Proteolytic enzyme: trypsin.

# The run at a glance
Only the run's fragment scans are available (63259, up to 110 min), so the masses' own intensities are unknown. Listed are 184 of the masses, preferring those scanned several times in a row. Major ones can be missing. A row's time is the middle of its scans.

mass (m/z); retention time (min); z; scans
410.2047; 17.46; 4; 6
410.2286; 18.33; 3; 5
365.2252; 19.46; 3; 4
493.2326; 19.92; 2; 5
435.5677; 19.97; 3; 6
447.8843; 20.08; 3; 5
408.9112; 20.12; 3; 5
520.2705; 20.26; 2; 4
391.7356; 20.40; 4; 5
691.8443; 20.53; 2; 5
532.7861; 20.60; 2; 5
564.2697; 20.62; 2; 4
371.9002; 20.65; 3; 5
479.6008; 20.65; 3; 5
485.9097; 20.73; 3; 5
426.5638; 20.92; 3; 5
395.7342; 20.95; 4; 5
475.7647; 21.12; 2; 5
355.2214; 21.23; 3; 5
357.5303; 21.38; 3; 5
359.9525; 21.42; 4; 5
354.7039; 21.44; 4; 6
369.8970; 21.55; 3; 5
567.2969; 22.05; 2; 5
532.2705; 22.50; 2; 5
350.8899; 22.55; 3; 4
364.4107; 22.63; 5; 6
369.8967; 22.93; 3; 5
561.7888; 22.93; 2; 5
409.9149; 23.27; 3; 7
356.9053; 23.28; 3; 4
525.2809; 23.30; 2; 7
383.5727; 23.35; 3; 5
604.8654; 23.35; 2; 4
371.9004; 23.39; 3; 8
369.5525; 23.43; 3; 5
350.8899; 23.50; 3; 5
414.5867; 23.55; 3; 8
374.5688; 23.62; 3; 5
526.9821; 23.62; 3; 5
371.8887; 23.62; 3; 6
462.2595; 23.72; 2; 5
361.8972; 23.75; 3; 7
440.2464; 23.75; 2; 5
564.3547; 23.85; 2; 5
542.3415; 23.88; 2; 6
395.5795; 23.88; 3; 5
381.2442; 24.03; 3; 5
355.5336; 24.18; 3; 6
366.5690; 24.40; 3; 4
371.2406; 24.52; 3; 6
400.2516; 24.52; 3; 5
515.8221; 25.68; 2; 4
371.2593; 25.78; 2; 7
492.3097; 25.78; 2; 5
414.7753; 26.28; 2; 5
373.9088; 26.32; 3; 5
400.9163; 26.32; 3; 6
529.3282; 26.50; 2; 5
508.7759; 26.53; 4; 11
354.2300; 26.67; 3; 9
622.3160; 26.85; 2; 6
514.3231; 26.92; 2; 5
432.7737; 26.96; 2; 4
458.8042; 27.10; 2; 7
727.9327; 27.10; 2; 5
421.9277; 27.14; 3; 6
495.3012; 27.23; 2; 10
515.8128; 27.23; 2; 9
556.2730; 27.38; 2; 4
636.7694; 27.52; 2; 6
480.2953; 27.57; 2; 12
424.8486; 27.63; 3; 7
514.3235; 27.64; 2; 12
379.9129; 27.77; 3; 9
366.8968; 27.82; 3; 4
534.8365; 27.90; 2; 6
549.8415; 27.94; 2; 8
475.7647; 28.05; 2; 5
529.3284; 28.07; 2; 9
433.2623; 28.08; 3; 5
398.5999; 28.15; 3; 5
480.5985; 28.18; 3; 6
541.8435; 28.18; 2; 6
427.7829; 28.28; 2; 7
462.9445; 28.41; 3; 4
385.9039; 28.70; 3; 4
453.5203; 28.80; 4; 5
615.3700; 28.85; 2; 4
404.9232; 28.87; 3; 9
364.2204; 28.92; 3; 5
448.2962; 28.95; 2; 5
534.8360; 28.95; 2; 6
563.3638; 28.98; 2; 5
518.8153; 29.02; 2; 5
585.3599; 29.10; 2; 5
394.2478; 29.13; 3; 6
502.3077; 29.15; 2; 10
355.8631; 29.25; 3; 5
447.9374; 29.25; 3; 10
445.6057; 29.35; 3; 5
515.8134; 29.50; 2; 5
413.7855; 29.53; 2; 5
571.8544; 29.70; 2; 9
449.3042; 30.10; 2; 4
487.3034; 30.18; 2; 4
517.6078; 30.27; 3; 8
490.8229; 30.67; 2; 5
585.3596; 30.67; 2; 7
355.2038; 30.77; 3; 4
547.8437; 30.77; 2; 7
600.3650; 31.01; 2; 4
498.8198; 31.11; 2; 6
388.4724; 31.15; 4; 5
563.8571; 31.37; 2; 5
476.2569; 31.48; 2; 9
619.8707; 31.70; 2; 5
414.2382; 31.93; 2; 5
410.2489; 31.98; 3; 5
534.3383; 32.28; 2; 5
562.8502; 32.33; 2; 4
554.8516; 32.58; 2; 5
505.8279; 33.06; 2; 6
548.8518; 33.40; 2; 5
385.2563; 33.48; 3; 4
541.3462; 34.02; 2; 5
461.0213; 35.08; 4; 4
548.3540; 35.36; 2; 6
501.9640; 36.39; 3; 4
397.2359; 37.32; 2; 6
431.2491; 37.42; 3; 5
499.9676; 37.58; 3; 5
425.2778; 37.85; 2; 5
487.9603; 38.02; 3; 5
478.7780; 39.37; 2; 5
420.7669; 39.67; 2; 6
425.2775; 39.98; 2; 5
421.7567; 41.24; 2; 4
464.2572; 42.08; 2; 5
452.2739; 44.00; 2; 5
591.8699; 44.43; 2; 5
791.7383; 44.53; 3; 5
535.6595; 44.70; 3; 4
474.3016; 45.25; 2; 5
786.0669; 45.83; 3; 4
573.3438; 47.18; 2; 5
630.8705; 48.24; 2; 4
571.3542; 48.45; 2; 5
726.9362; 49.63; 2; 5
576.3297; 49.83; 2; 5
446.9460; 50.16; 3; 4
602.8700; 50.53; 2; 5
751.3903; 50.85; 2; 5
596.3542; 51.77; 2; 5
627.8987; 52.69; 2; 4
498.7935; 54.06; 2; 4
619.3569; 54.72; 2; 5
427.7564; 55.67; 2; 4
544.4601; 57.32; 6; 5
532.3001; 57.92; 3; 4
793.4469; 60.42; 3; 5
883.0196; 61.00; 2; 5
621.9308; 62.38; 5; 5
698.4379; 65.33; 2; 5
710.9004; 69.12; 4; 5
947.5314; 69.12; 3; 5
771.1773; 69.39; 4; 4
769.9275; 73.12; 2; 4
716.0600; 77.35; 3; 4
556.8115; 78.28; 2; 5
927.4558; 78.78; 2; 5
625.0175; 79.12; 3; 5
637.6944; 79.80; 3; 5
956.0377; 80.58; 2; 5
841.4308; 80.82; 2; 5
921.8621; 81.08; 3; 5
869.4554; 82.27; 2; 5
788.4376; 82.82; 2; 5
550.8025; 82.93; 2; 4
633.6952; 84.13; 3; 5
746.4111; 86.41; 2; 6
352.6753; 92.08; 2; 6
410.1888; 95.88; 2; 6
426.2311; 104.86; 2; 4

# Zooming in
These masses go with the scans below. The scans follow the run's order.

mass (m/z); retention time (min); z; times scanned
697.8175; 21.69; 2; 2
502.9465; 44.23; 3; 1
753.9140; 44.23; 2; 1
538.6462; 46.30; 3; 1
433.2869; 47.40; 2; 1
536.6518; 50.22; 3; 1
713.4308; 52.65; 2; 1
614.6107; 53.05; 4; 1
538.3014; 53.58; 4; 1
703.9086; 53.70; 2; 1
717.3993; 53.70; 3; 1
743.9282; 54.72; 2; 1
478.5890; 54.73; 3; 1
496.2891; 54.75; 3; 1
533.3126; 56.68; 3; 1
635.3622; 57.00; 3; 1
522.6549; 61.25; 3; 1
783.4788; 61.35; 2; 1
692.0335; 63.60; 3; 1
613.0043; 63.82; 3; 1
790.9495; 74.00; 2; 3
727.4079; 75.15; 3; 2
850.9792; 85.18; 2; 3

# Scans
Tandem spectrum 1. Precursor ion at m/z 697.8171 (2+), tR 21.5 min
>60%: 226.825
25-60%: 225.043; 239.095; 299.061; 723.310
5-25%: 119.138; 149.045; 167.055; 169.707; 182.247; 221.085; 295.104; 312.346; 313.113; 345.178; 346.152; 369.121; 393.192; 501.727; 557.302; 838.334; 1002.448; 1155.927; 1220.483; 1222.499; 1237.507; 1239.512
Sequence: [TMTpro]-HDDGTGDMSR
Confidence: probable
Fragment annotation: y3 = 393.19 | y7 = 723.31 | y8 = 838.33 | b2 = 557.30 | b7 = 1002.45 | b7^2+ = 501.73

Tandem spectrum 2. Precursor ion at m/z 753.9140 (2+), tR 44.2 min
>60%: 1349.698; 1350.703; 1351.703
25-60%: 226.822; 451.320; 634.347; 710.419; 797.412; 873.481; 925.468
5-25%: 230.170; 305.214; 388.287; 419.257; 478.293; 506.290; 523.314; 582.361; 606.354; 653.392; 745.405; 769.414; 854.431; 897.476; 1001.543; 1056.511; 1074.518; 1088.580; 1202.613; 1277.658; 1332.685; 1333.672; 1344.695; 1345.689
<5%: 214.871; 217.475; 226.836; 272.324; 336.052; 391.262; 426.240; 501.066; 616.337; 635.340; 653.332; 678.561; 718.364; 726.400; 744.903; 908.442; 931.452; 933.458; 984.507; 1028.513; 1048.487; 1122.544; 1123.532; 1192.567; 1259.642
Sequence: [TMTpro]-NSQYGAMK[TMTpro]
Confidence: secure
Fragment annotation: y1 = 451.32 | y2 = 582.36 | y3 = 653.39 | y4 = 710.42 | y5 = 873.48 | y6 = 1001.54 | y7 = 1088.58 | b1 = 419.26 | b2 = 506.29 | b3 = 634.35 | b4 = 797.41 | b5 = 854.43 | b6 = 925.47 | b7 = 1056.51 | y6-NH3 = 984.51 | b3-H2O = 616.34 | b6-NH3 = 908.44 | a1 = 391.26 | a2 = 478.29 | a3 = 606.35 | a4 = 769.41 | a6 = 897.48 | a7 = 1028.51 | parent-H2O^2+ = 744.90 | parent-NH3^2+ = 745.41 | cleaved tag = 305.21

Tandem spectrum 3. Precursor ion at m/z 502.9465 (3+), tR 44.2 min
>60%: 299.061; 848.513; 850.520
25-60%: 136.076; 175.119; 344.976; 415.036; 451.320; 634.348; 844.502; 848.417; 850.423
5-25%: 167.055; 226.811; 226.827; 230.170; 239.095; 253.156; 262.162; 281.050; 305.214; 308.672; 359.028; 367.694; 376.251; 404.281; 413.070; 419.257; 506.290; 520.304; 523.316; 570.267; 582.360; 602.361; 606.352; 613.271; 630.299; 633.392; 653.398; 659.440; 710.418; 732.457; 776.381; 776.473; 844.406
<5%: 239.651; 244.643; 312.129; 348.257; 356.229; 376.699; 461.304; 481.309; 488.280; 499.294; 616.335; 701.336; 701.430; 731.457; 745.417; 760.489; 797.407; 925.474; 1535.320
The same neutral mass as scan 2, in a different charge state and at about the same time. The peaks in common include scan 2's b2, b3, b4, b6, y1, y2, y3 and y4.
Sequence: [TMTpro]-NSQYGAMK[TMTpro]
Confidence: secure
Fragment annotation: y1 = 451.32 | y2 = 582.36 | y3 = 653.40 | y4 = 710.42 | b1 = 419.26 | b2 = 506.29 | b3 = 634.35 | b4 = 797.41 | b6 = 925.47 | b2-H2O = 488.28 | b3-H2O = 616.34 | a3 = 606.35 | immonium Y = 136.08 | cleaved tag = 305.21

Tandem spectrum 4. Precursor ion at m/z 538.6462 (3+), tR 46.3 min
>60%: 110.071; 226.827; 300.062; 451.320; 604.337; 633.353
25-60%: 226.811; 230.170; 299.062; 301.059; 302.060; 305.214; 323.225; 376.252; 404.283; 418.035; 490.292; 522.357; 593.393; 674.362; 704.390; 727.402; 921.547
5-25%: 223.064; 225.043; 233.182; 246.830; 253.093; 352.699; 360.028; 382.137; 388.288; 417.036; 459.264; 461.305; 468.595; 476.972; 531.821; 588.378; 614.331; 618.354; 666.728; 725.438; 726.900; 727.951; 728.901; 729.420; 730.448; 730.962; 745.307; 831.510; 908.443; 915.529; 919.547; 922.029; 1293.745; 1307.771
Sequence: [TMTpro]-AQEAM[Oxidation]GIAAK[TMTpro]
Confidence: secure
Fragment annotation: y1 = 451.32 | y2 = 522.36 | y3 = 593.39 | b1 = 376.25 | b3 = 633.35 | b4 = 704.39 | b6 = 908.44 | cleaved tag = 305.21

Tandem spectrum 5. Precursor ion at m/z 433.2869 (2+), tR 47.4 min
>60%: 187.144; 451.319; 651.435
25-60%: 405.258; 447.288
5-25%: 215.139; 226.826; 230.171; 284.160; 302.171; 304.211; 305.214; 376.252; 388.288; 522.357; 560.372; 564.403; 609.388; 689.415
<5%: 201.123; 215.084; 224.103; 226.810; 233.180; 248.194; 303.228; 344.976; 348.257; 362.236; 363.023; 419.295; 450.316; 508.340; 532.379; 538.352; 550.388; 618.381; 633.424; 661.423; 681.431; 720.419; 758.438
Sequence: not identified

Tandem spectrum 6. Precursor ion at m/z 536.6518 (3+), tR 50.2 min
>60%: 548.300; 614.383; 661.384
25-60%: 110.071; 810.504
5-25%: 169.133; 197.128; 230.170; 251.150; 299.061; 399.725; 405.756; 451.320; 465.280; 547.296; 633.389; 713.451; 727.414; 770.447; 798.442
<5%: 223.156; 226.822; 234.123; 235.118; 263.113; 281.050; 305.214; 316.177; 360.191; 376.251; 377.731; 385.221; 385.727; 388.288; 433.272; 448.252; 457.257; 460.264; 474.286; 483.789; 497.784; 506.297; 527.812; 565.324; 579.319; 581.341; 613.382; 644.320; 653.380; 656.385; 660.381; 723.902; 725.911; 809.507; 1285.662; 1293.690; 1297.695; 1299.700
Sequence: [TMTpro]-AGDIHPVYK[TMTpro]
Confidence: secure
Fragment annotation: y1 = 451.32 | y2 = 614.38 | y3 = 713.45 | y4 = 810.50 | y4^2+ = 405.76 | y5^2+ = 474.29 | b1 = 376.25 | b2 = 433.27 | b3 = 548.30 | b4 = 661.38 | b5 = 798.44 | b5^2+ = 399.73 | b6^2+ = 448.25 | b7^2+ = 497.78 | b8^2+ = 579.32 | a4 = 633.39 | a5 = 770.45 | internal PV-CO = 169.13 | internal PV = 197.13 | internal IH-CO = 223.16 | internal HP = 235.12 | internal IH = 251.15 | internal PVY = 360.19 | immonium H = 110.07 | cleaved tag = 305.21

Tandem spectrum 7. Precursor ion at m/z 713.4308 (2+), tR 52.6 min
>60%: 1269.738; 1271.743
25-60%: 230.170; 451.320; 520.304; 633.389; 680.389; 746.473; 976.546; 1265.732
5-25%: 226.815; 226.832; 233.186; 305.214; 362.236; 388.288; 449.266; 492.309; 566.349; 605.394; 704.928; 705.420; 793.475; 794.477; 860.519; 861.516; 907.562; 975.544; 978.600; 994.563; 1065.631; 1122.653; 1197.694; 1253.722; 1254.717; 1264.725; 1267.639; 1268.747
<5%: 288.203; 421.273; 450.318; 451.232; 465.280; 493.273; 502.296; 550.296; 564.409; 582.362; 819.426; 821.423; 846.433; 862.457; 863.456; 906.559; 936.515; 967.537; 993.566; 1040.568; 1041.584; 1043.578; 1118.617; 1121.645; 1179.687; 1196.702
Sequence: [TMTpro]-GSALINDK[TMTpro]
Confidence: secure
Fragment annotation: y1 = 451.32 | y2 = 566.35 | y3 = 680.39 | y4 = 793.48 | y5 = 906.56 | b1 = 362.24 | b2 = 449.27 | b3 = 520.30 | b4 = 633.39 | b5 = 746.47 | b6 = 860.52 | b7 = 975.54 | b3-H2O = 502.30 | a2 = 421.27 | a3 = 492.31 | a4 = 605.39 | cleaved tag = 305.21

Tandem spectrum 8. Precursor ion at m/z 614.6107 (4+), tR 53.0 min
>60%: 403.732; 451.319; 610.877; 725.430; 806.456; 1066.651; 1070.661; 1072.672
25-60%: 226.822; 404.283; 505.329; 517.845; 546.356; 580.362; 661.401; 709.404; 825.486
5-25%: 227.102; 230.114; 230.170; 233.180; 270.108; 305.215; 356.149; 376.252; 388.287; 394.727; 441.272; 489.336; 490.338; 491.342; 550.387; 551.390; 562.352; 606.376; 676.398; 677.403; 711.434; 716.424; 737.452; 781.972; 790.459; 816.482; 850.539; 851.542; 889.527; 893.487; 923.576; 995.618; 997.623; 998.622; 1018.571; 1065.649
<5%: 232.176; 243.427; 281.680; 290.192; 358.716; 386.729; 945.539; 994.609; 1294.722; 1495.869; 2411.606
Sequence: [TMTpro]-VTPK[TMTpro]GETQLSPEEK[TMTpro]
Confidence: secure
Fragment annotation: y1 = 451.32 | y2 = 580.36 | y3 = 709.40 | y4 = 806.46 | y4^2+ = 403.73 | y5 = 893.49 | b1 = 404.28 | b2 = 505.33 | b4^2+ = 517.85 | b5^2+ = 546.36 | b6^2+ = 610.88 | b7^2+ = 661.40 | b8^2+ = 725.43 | b9^2+ = 781.97 | b10^2+ = 825.49 | y2-H2O = 562.35 | y2-H2O^2+ = 281.68 | y4-H2O^2+ = 394.73 | b8-H2O^2+ = 716.42 | b10-H2O^2+ = 816.48 | internal PE = 227.10 | internal TQ = 230.11 | cleaved tag = 305.22

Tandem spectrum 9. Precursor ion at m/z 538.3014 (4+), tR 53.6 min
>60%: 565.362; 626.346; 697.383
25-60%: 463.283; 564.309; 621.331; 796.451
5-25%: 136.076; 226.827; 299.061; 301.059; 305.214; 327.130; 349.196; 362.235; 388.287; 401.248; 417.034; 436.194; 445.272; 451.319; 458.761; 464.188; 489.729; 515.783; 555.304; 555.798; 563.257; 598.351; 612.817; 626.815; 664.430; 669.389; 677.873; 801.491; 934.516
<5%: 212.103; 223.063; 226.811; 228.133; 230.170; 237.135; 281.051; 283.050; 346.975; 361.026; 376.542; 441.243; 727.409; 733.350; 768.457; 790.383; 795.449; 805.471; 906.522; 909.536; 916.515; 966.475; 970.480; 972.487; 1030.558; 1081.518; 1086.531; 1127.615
Sequence: [TMTpro]-GTYAVINPNDHVNK[TMTpro]
Confidence: secure
Fragment annotation: y1 = 451.32 | y2 = 565.36 | y3 = 664.43 | y4 = 801.49 | y4^2+ = 401.25 | y5 = 916.52 | y5^2+ = 458.76 | y6 = 1030.56 | y6^2+ = 515.78 | y7 = 1127.62 | y7^2+ = 564.31 | y7^3+ = 376.54 | y8^2+ = 621.33 | y9^2+ = 677.87 | y10^2+ = 727.41 | b1 = 362.24 | b2 = 463.28 | b3 = 626.35 | b4 = 697.38 | b5 = 796.45 | b6 = 909.54 | y7-H2O^2+ = 555.30 | y7-NH3^2+ = 555.80 | y8-NH3^2+ = 612.82 | b2-H2O = 445.27 | a3 = 598.35 | a4 = 669.39 | a5 = 768.46 | internal NP = 212.10 | internal IN = 228.13 | internal HV = 237.14 | internal PND = 327.13 | internal PNDH = 464.19 | internal PNDHV = 563.26 | immonium Y = 136.08 | cleaved tag = 305.21

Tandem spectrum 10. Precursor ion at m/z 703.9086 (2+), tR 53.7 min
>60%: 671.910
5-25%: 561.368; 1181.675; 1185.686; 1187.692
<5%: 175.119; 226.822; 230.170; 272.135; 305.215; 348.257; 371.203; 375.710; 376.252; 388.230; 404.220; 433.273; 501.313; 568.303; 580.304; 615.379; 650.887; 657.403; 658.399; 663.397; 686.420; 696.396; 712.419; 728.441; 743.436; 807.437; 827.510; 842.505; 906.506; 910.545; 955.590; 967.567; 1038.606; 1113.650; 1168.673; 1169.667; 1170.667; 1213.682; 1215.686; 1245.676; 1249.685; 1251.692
Sequence: [TMTpro]-AGM[Oxidation]VAGVIVNR
Confidence: probable
Fragment annotation: y1 = 175.12 | y3 = 388.23 | y4 = 501.31 | y6 = 657.40 | y7 = 728.44 | y8 = 827.51 | b1 = 376.25 | b2 = 433.27 | b3 = 580.30 | b6 = 807.44 | b7 = 906.51 | y2-NH3 = 272.14 | y3-NH3 = 371.20 | y9-CH4SO = 910.55 | y10-CH4SO = 967.57 | b4-CH4SO = 615.38 | b6-CH4SO = 743.44 | b7-CH4SO = 842.51 | b8-CH4SO = 955.59 | a1 = 348.26 | parent-CH4SO^2+ = 671.91 | cleaved tag = 305.22

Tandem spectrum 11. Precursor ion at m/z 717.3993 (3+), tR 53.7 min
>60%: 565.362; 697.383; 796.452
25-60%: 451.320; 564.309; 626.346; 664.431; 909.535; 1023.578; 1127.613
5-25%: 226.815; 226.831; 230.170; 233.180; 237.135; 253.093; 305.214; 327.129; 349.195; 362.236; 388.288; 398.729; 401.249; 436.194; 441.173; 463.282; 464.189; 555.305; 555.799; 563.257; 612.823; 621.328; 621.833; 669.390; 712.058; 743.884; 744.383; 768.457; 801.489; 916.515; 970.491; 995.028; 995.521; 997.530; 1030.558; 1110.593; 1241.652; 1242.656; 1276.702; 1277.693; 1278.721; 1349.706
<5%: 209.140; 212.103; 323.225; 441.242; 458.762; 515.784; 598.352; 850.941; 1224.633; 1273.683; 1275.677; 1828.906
Same neutral mass as scan 9, at another charge and at about the same time. Shared peaks include that scan's y4^2+, y5, y5^2+, y6, y6^2+, y7, y7^2+ and y8^2+.
Sequence: [TMTpro]-GTYAVINPNDHVNK[TMTpro]
Confidence: secure
Fragment annotation: y1 = 451.32 | y2 = 565.36 | y3 = 664.43 | y4 = 801.49 | y4^2+ = 401.25 | y5 = 916.52 | y5^2+ = 458.76 | y6 = 1030.56 | y6^2+ = 515.78 | y7 = 1127.61 | y7^2+ = 564.31 | y8 = 1241.65 | y8^2+ = 621.33 | b1 = 362.24 | b2 = 463.28 | b3 = 626.35 | b4 = 697.38 | b5 = 796.45 | b6 = 909.54 | b7 = 1023.58 | b10 = 1349.71 | b11^2+ = 743.88 | y7-NH3 = 1110.59 | y7-H2O^2+ = 555.31 | y7-NH3^2+ = 555.80 | y8-NH3 = 1224.63 | y8-NH3^2+ = 612.82 | a3 = 598.35 | a4 = 669.39 | a5 = 768.46 | internal HV-CO = 209.14 | internal NP = 212.10 | internal HV = 237.14 | internal DH = 253.09 | internal PND = 327.13 | internal NPND = 441.17 | internal PNDH = 464.19 | internal PNDHV = 563.26 | cleaved tag = 305.21 | y8^2+ M+1 = 621.83 | b11^2+ M+1 = 744.38 | y8 M+1 = 1242.66

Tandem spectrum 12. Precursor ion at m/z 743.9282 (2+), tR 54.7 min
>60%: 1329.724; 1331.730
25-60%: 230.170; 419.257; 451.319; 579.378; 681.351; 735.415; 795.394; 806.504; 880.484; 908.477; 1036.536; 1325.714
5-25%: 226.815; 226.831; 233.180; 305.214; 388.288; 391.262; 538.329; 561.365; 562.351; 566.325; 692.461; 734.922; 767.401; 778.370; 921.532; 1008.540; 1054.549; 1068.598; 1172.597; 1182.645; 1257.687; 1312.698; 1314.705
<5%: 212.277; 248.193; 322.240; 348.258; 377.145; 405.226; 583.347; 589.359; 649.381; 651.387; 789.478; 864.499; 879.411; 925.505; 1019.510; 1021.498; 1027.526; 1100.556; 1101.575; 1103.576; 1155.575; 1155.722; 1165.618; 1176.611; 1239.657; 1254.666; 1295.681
Sequence: [TMTpro]-NFDNIQK[TMTpro]
Confidence: secure
Fragment annotation: y1 = 451.32 | y2 = 579.38 | y3 = 692.46 | y4 = 806.50 | y5 = 921.53 | y6 = 1068.60 | b1 = 419.26 | b2 = 566.33 | b3 = 681.35 | b4 = 795.39 | b5 = 908.48 | b6 = 1036.54 | y2-H2O = 561.37 | y2-NH3 = 562.35 | y4-NH3 = 789.48 | b4-NH3 = 778.37 | b6-NH3 = 1019.51 | a1 = 391.26 | a2 = 538.33 | a4 = 767.40 | a5 = 880.48 | a6 = 1008.54 | parent-H2O^2+ = 734.92 | parent-NH3^2+ = 735.42 | internal FDN = 377.15 | cleaved tag = 305.21

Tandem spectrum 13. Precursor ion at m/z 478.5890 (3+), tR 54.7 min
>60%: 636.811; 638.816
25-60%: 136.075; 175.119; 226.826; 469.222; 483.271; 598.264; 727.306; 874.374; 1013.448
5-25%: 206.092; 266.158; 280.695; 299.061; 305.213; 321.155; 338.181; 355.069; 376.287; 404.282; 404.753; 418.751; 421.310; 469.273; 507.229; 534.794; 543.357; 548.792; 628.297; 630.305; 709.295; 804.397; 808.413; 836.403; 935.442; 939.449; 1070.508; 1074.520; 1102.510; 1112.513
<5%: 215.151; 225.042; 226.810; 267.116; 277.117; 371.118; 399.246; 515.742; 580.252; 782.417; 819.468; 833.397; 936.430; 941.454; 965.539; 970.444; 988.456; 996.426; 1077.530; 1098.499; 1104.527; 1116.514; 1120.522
Sequence: [TMTpro]-VRFEEMYR
Confidence: secure
Fragment annotation: y1 = 175.12 | y2 = 338.18 | y3 = 469.22 | y4 = 598.26 | y5 = 727.31 | y6 = 874.37 | y7^2+ = 515.74 | b1 = 404.28 | b2^2+ = 280.70 | b4^2+ = 418.75 | b5 = 965.54 | b5^2+ = 483.27 | b6^2+ = 548.79 | y2-NH3 = 321.16 | y4-H2O = 580.25 | y5-H2O = 709.30 | y7-NH3 = 1013.45 | y7-NH3^2+ = 507.23 | b2-NH3 = 543.36 | b4-NH3 = 819.47 | a1 = 376.29 | internal FE = 277.12 | immonium Y = 136.08 | cleaved tag = 305.21

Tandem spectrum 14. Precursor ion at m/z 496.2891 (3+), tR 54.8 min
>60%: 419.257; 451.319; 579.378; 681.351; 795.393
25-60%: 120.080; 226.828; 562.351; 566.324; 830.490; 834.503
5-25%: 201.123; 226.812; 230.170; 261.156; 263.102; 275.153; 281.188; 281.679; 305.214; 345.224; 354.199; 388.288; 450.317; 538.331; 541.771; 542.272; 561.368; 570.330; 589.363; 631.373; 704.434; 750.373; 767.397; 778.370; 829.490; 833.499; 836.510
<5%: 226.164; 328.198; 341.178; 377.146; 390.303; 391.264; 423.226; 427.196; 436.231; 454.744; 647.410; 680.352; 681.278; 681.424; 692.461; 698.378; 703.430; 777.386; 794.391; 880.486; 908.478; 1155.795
Same neutral mass as scan 12, in a different charge state and at about the same time. The peaks in common include scan 12's b1, b2, b3, b4, b5, y1, y2 and y3.
Sequence: [TMTpro]-NFDNIQK[TMTpro]
Confidence: secure
Fragment annotation: y1 = 451.32 | y1^2+ = 226.16 | y2 = 579.38 | y3 = 692.46 | b1 = 419.26 | b2 = 566.32 | b3 = 681.35 | b4 = 795.39 | b5 = 908.48 | y2-H2O = 561.37 | y2-NH3 = 562.35 | y2-NH3^2+ = 281.68 | b4-H2O = 777.39 | b4-NH3 = 778.37 | a1 = 391.26 | a2 = 538.33 | a4 = 767.40 | a5 = 880.49 | internal FD = 263.10 | internal FDN = 377.15 | immonium F = 120.08 | cleaved tag = 305.21

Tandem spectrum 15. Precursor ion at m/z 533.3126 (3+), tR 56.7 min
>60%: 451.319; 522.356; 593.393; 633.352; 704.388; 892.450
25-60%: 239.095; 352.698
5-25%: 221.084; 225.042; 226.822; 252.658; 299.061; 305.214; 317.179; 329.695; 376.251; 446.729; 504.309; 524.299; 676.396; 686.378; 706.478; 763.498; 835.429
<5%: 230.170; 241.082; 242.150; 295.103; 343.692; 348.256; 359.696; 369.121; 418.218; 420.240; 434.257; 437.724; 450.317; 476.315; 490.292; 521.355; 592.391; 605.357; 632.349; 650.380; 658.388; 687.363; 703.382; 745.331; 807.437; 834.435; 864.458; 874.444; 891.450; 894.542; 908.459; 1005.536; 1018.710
Compared with scan 4, this peptide measures about 16.00 Da lighter. Recurring here: scan 4's b1, b3, b4, y1, y2 and y3. Shifted by that mass: that scan's b6 to 892.45.
Sequence: [TMTpro]-AQEAMGIAAK[TMTpro]
Confidence: secure
Fragment annotation: y1 = 451.32 | y2 = 522.36 | y3 = 593.39 | y4 = 706.48 | y5 = 763.50 | y6 = 894.54 | b1 = 376.25 | b2 = 504.31 | b3 = 633.35 | b4 = 704.39 | b5 = 835.43 | b6 = 892.45 | b7 = 1005.54 | b4-H2O = 686.38 | b4-NH3 = 687.36 | b6-H2O = 874.44 | a1 = 348.26 | a2 = 476.32 | a3 = 605.36 | a4 = 676.40 | a5 = 807.44 | a6 = 864.46 | internal GIA = 242.15 | cleaved tag = 305.21

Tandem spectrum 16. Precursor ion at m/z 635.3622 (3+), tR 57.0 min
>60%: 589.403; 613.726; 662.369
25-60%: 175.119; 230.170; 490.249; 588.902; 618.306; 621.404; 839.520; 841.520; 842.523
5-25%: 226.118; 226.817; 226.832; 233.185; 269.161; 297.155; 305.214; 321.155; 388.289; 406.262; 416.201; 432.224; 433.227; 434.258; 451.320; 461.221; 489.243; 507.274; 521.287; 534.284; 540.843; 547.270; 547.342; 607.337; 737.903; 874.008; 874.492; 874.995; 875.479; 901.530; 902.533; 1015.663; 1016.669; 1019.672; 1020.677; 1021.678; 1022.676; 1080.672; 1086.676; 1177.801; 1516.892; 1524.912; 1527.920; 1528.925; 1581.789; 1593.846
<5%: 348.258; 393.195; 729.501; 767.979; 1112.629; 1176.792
Sequence: [TMTpro]-TDSTDAFK[TMTpro]VVGR
Confidence: favoured
Fragment annotation: y1 = 175.12 | y7 = 1080.67 | y7^2+ = 540.84 | b1 = 406.26 | b2 = 521.29 | b8^2+ = 737.90 | cleaved tag = 305.21

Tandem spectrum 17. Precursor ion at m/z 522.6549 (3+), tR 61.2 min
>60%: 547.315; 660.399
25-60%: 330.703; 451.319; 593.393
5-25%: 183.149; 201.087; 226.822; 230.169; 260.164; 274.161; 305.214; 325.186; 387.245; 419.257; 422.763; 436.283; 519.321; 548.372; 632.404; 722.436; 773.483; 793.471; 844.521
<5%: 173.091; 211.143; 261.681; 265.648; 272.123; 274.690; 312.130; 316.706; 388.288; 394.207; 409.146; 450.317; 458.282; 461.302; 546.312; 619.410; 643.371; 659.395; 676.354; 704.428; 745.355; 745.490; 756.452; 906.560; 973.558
Sequence: [TMTpro]-NQLLAEAAK[TMTpro]
Confidence: secure
Fragment annotation: y1 = 451.32 | y2^2+ = 261.68 | y3 = 593.39 | y4 = 722.44 | y5 = 793.47 | y6 = 906.56 | b1 = 419.26 | b2 = 547.32 | b3 = 660.40 | b4 = 773.48 | b5 = 844.52 | b6 = 973.56 | y4-H2O = 704.43 | b3-NH3 = 643.37 | b4-NH3 = 756.45 | a2 = 519.32 | a3 = 632.40 | a4 = 745.49 | internal AE-CO = 173.09 | internal AE = 201.09 | internal AEA = 272.12 | cleaved tag = 305.21

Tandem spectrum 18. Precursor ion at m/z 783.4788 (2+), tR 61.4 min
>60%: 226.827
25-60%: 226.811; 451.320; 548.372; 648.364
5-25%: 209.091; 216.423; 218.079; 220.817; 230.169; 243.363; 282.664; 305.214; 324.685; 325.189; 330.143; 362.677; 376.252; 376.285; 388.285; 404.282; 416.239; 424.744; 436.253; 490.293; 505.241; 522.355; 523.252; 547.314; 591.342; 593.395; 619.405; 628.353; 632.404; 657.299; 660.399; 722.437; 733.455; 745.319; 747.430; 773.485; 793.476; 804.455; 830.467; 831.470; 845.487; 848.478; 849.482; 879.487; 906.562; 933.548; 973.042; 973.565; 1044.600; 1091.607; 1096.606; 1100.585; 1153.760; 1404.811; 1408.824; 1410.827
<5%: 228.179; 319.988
The same neutral mass as scan 17, at another charge and at about the same time. Shared peaks include scan 17's b3, b4, b6, y1, y3, y4, y5 and y6.
Sequence: [TMTpro]-NQLLAEAAK[TMTpro]
Confidence: secure
Fragment annotation: y1 = 451.32 | y2 = 522.36 | y3 = 593.40 | y4 = 722.44 | y5 = 793.48 | y6 = 906.56 | b2 = 547.31 | b3 = 660.40 | b4 = 773.49 | b6 = 973.57 | b7 = 1044.60 | a3 = 632.40 | cleaved tag = 305.21

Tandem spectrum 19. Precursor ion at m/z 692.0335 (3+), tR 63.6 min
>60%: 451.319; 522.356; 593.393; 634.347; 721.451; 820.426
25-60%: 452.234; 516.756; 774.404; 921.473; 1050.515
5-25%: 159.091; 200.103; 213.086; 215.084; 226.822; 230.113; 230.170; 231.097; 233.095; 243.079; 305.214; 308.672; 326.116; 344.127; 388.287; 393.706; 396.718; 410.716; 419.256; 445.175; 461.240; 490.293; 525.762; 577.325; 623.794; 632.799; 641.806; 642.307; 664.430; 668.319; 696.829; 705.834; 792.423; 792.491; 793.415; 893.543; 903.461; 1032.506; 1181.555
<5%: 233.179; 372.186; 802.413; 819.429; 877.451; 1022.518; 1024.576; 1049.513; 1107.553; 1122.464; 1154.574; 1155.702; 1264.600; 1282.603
Sequence: [TMTpro]-NASGWTEMTAGAAAK[TMTpro]
Confidence: secure
Fragment annotation: y1 = 451.32 | y2 = 522.36 | y3 = 593.39 | y4 = 664.43 | y5 = 721.45 | y6 = 792.49 | y7 = 893.54 | y8 = 1024.58 | b1 = 419.26 | b2 = 490.29 | b3 = 577.33 | b4 = 634.35 | b5 = 820.43 | b6 = 921.47 | b7 = 1050.52 | b8 = 1181.56 | b9 = 1282.60 | b5-H2O = 802.41 | b6-H2O = 903.46 | b7-H2O = 1032.51 | b9-H2O = 1264.60 | a7 = 1022.52 | internal AGA = 200.10 | internal TE-H2O = 213.09 | internal MT-H2O = 215.08 | internal TAG = 230.11 | internal TE = 231.10 | internal MT = 233.10 | immonium W = 159.09 | cleaved tag = 305.21

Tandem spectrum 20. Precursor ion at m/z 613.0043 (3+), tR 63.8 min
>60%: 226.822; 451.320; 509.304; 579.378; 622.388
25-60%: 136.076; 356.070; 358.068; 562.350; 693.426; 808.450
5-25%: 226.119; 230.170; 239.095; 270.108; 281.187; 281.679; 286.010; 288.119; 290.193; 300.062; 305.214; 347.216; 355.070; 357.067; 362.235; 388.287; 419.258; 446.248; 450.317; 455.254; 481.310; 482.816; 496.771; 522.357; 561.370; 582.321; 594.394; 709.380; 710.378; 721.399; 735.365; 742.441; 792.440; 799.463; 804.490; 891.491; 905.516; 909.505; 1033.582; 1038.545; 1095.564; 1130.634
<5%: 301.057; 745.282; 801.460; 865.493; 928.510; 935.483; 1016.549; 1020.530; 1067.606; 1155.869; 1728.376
Sequence: [TMTpro]-GFIADTEGYQK[TMTpro]
Confidence: secure
Fragment annotation: y1 = 451.32 | y2 = 579.38 | y2^2+ = 290.19 | y3 = 742.44 | y4 = 799.46 | y5 = 928.51 | b1 = 362.24 | b2 = 509.30 | b3 = 622.39 | b4 = 693.43 | b5 = 808.45 | b6 = 909.51 | b7 = 1038.55 | b8 = 1095.56 | y2-H2O = 561.37 | y2-NH3 = 562.35 | y2-NH3^2+ = 281.68 | b6-H2O = 891.49 | b7-H2O = 1020.53 | a2 = 481.31 | a3 = 594.39 | internal ADT-H2O = 270.11 | internal ADT = 288.12 | immonium Y = 136.08 | cleaved tag = 305.21

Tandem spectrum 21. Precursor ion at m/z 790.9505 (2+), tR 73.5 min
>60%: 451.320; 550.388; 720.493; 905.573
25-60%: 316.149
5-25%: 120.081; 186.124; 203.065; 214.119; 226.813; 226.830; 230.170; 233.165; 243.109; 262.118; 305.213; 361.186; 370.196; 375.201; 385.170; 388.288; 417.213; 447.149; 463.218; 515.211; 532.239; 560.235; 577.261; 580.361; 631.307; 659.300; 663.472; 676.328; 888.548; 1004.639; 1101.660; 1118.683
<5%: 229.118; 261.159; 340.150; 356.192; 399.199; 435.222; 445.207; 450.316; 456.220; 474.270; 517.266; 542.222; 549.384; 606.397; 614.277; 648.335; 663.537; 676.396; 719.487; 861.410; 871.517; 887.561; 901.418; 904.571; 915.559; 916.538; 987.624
Sequence: SDLFNVNAGIVK[TMTpro]
Confidence: secure
Fragment annotation: y1 = 451.32 | y2 = 550.39 | y3 = 663.47 | y4 = 720.49 | y6 = 905.57 | y7 = 1004.64 | y8 = 1118.68 | b2 = 203.07 | b3 = 316.15 | b4 = 463.22 | b5 = 577.26 | b6 = 676.33 | b8 = 861.41 | y6-NH3 = 888.55 | y7-NH3 = 987.62 | y8-NH3 = 1101.66 | b4-H2O = 445.21 | b5-NH3 = 560.24 | b6-NH3 = 659.30 | a4 = 435.22 | a6 = 648.34 | internal NV-CO = 186.12 | internal NV = 214.12 | internal DL = 229.12 | internal LF-CO = 233.17 | internal NAG = 243.11 | internal LF = 261.16 | internal FN = 262.12 | internal NAGI = 356.19 | internal FNV = 361.19 | internal LFN = 375.20 | internal NVNA = 399.20 | internal LFNV = 474.27 | immonium F = 120.08 | cleaved tag = 305.21

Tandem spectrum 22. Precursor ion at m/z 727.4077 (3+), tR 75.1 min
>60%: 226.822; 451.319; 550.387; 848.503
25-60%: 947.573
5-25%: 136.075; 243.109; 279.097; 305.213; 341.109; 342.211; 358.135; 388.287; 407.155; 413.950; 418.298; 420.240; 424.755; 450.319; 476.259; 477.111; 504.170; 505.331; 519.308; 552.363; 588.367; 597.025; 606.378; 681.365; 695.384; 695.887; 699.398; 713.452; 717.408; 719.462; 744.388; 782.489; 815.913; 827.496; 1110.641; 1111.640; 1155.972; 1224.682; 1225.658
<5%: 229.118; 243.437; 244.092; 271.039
Sequence: [TMTpro]-ISTIEVYDQNYVK[TMTpro]
Confidence: secure
Fragment annotation: y1 = 451.32 | y2 = 550.39 | y3 = 713.45 | y4 = 827.50 | b1 = 418.30 | b2 = 505.33 | b3 = 606.38 | b4 = 719.46 | b5 = 848.50 | b6 = 947.57 | b7 = 1110.64 | b8 = 1225.66 | b3-H2O = 588.37 | internal EV = 229.12 | internal QN = 243.11 | internal DQ = 244.09 | internal YD = 279.10 | internal DQN = 358.14 | internal YDQ = 407.16 | immonium Y = 136.08 | cleaved tag = 305.21

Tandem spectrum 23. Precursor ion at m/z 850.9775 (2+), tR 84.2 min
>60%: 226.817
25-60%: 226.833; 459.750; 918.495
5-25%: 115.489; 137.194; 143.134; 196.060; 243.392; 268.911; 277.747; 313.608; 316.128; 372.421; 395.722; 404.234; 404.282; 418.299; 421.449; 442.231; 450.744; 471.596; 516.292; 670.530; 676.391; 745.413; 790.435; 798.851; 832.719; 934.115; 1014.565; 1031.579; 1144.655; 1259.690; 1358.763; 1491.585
Sequence: [TMTpro]-INGSNQILDVINP
Confidence: secure
Fragment annotation: b1 = 418.30 | b4 = 676.39 | b5 = 790.44 | b6 = 918.50 | b7 = 1031.58 | b8 = 1144.66 | b9 = 1259.69 | b10 = 1358.76 | b7-NH3 = 1014.57 | internal DVIN = 442.23

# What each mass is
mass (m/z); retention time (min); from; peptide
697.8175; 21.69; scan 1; [TMTpro]-HDDGTGDMSR
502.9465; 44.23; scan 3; [TMTpro]-NSQYGAMK[TMTpro]
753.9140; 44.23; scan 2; [TMTpro]-NSQYGAMK[TMTpro]
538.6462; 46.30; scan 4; [TMTpro]-AQEAM[Oxidation]GIAAK[TMTpro]
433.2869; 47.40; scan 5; unknown
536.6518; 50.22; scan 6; [TMTpro]-AGDIHPVYK[TMTpro]
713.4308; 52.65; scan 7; [TMTpro]-GSALINDK[TMTpro]
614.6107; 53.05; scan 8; [TMTpro]-VTPK[TMTpro]GETQLSPEEK[TMTpro]
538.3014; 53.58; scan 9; [TMTpro]-GTYAVINPNDHVNK[TMTpro]
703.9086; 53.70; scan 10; [TMTpro]-AGM[Oxidation]VAGVIVNR
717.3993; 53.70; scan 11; [TMTpro]-GTYAVINPNDHVNK[TMTpro]
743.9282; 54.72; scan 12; [TMTpro]-NFDNIQK[TMTpro]
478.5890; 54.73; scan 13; [TMTpro]-VRFEEMYR
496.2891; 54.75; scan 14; [TMTpro]-NFDNIQK[TMTpro]
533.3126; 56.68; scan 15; [TMTpro]-AQEAMGIAAK[TMTpro]
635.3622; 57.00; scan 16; [TMTpro]-TDSTDAFK[TMTpro]VVGR (uncertain)
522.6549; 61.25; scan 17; [TMTpro]-NQLLAEAAK[TMTpro]
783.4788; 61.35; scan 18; [TMTpro]-NQLLAEAAK[TMTpro]
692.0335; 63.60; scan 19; [TMTpro]-NASGWTEMTAGAAAK[TMTpro]
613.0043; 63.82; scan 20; [TMTpro]-GFIADTEGYQK[TMTpro]
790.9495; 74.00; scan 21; SDLFNVNAGIVK[TMTpro]
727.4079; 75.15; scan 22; [TMTpro]-ISTIEVYDQNYVK[TMTpro]
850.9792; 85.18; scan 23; [TMTpro]-INGSNQILDVINP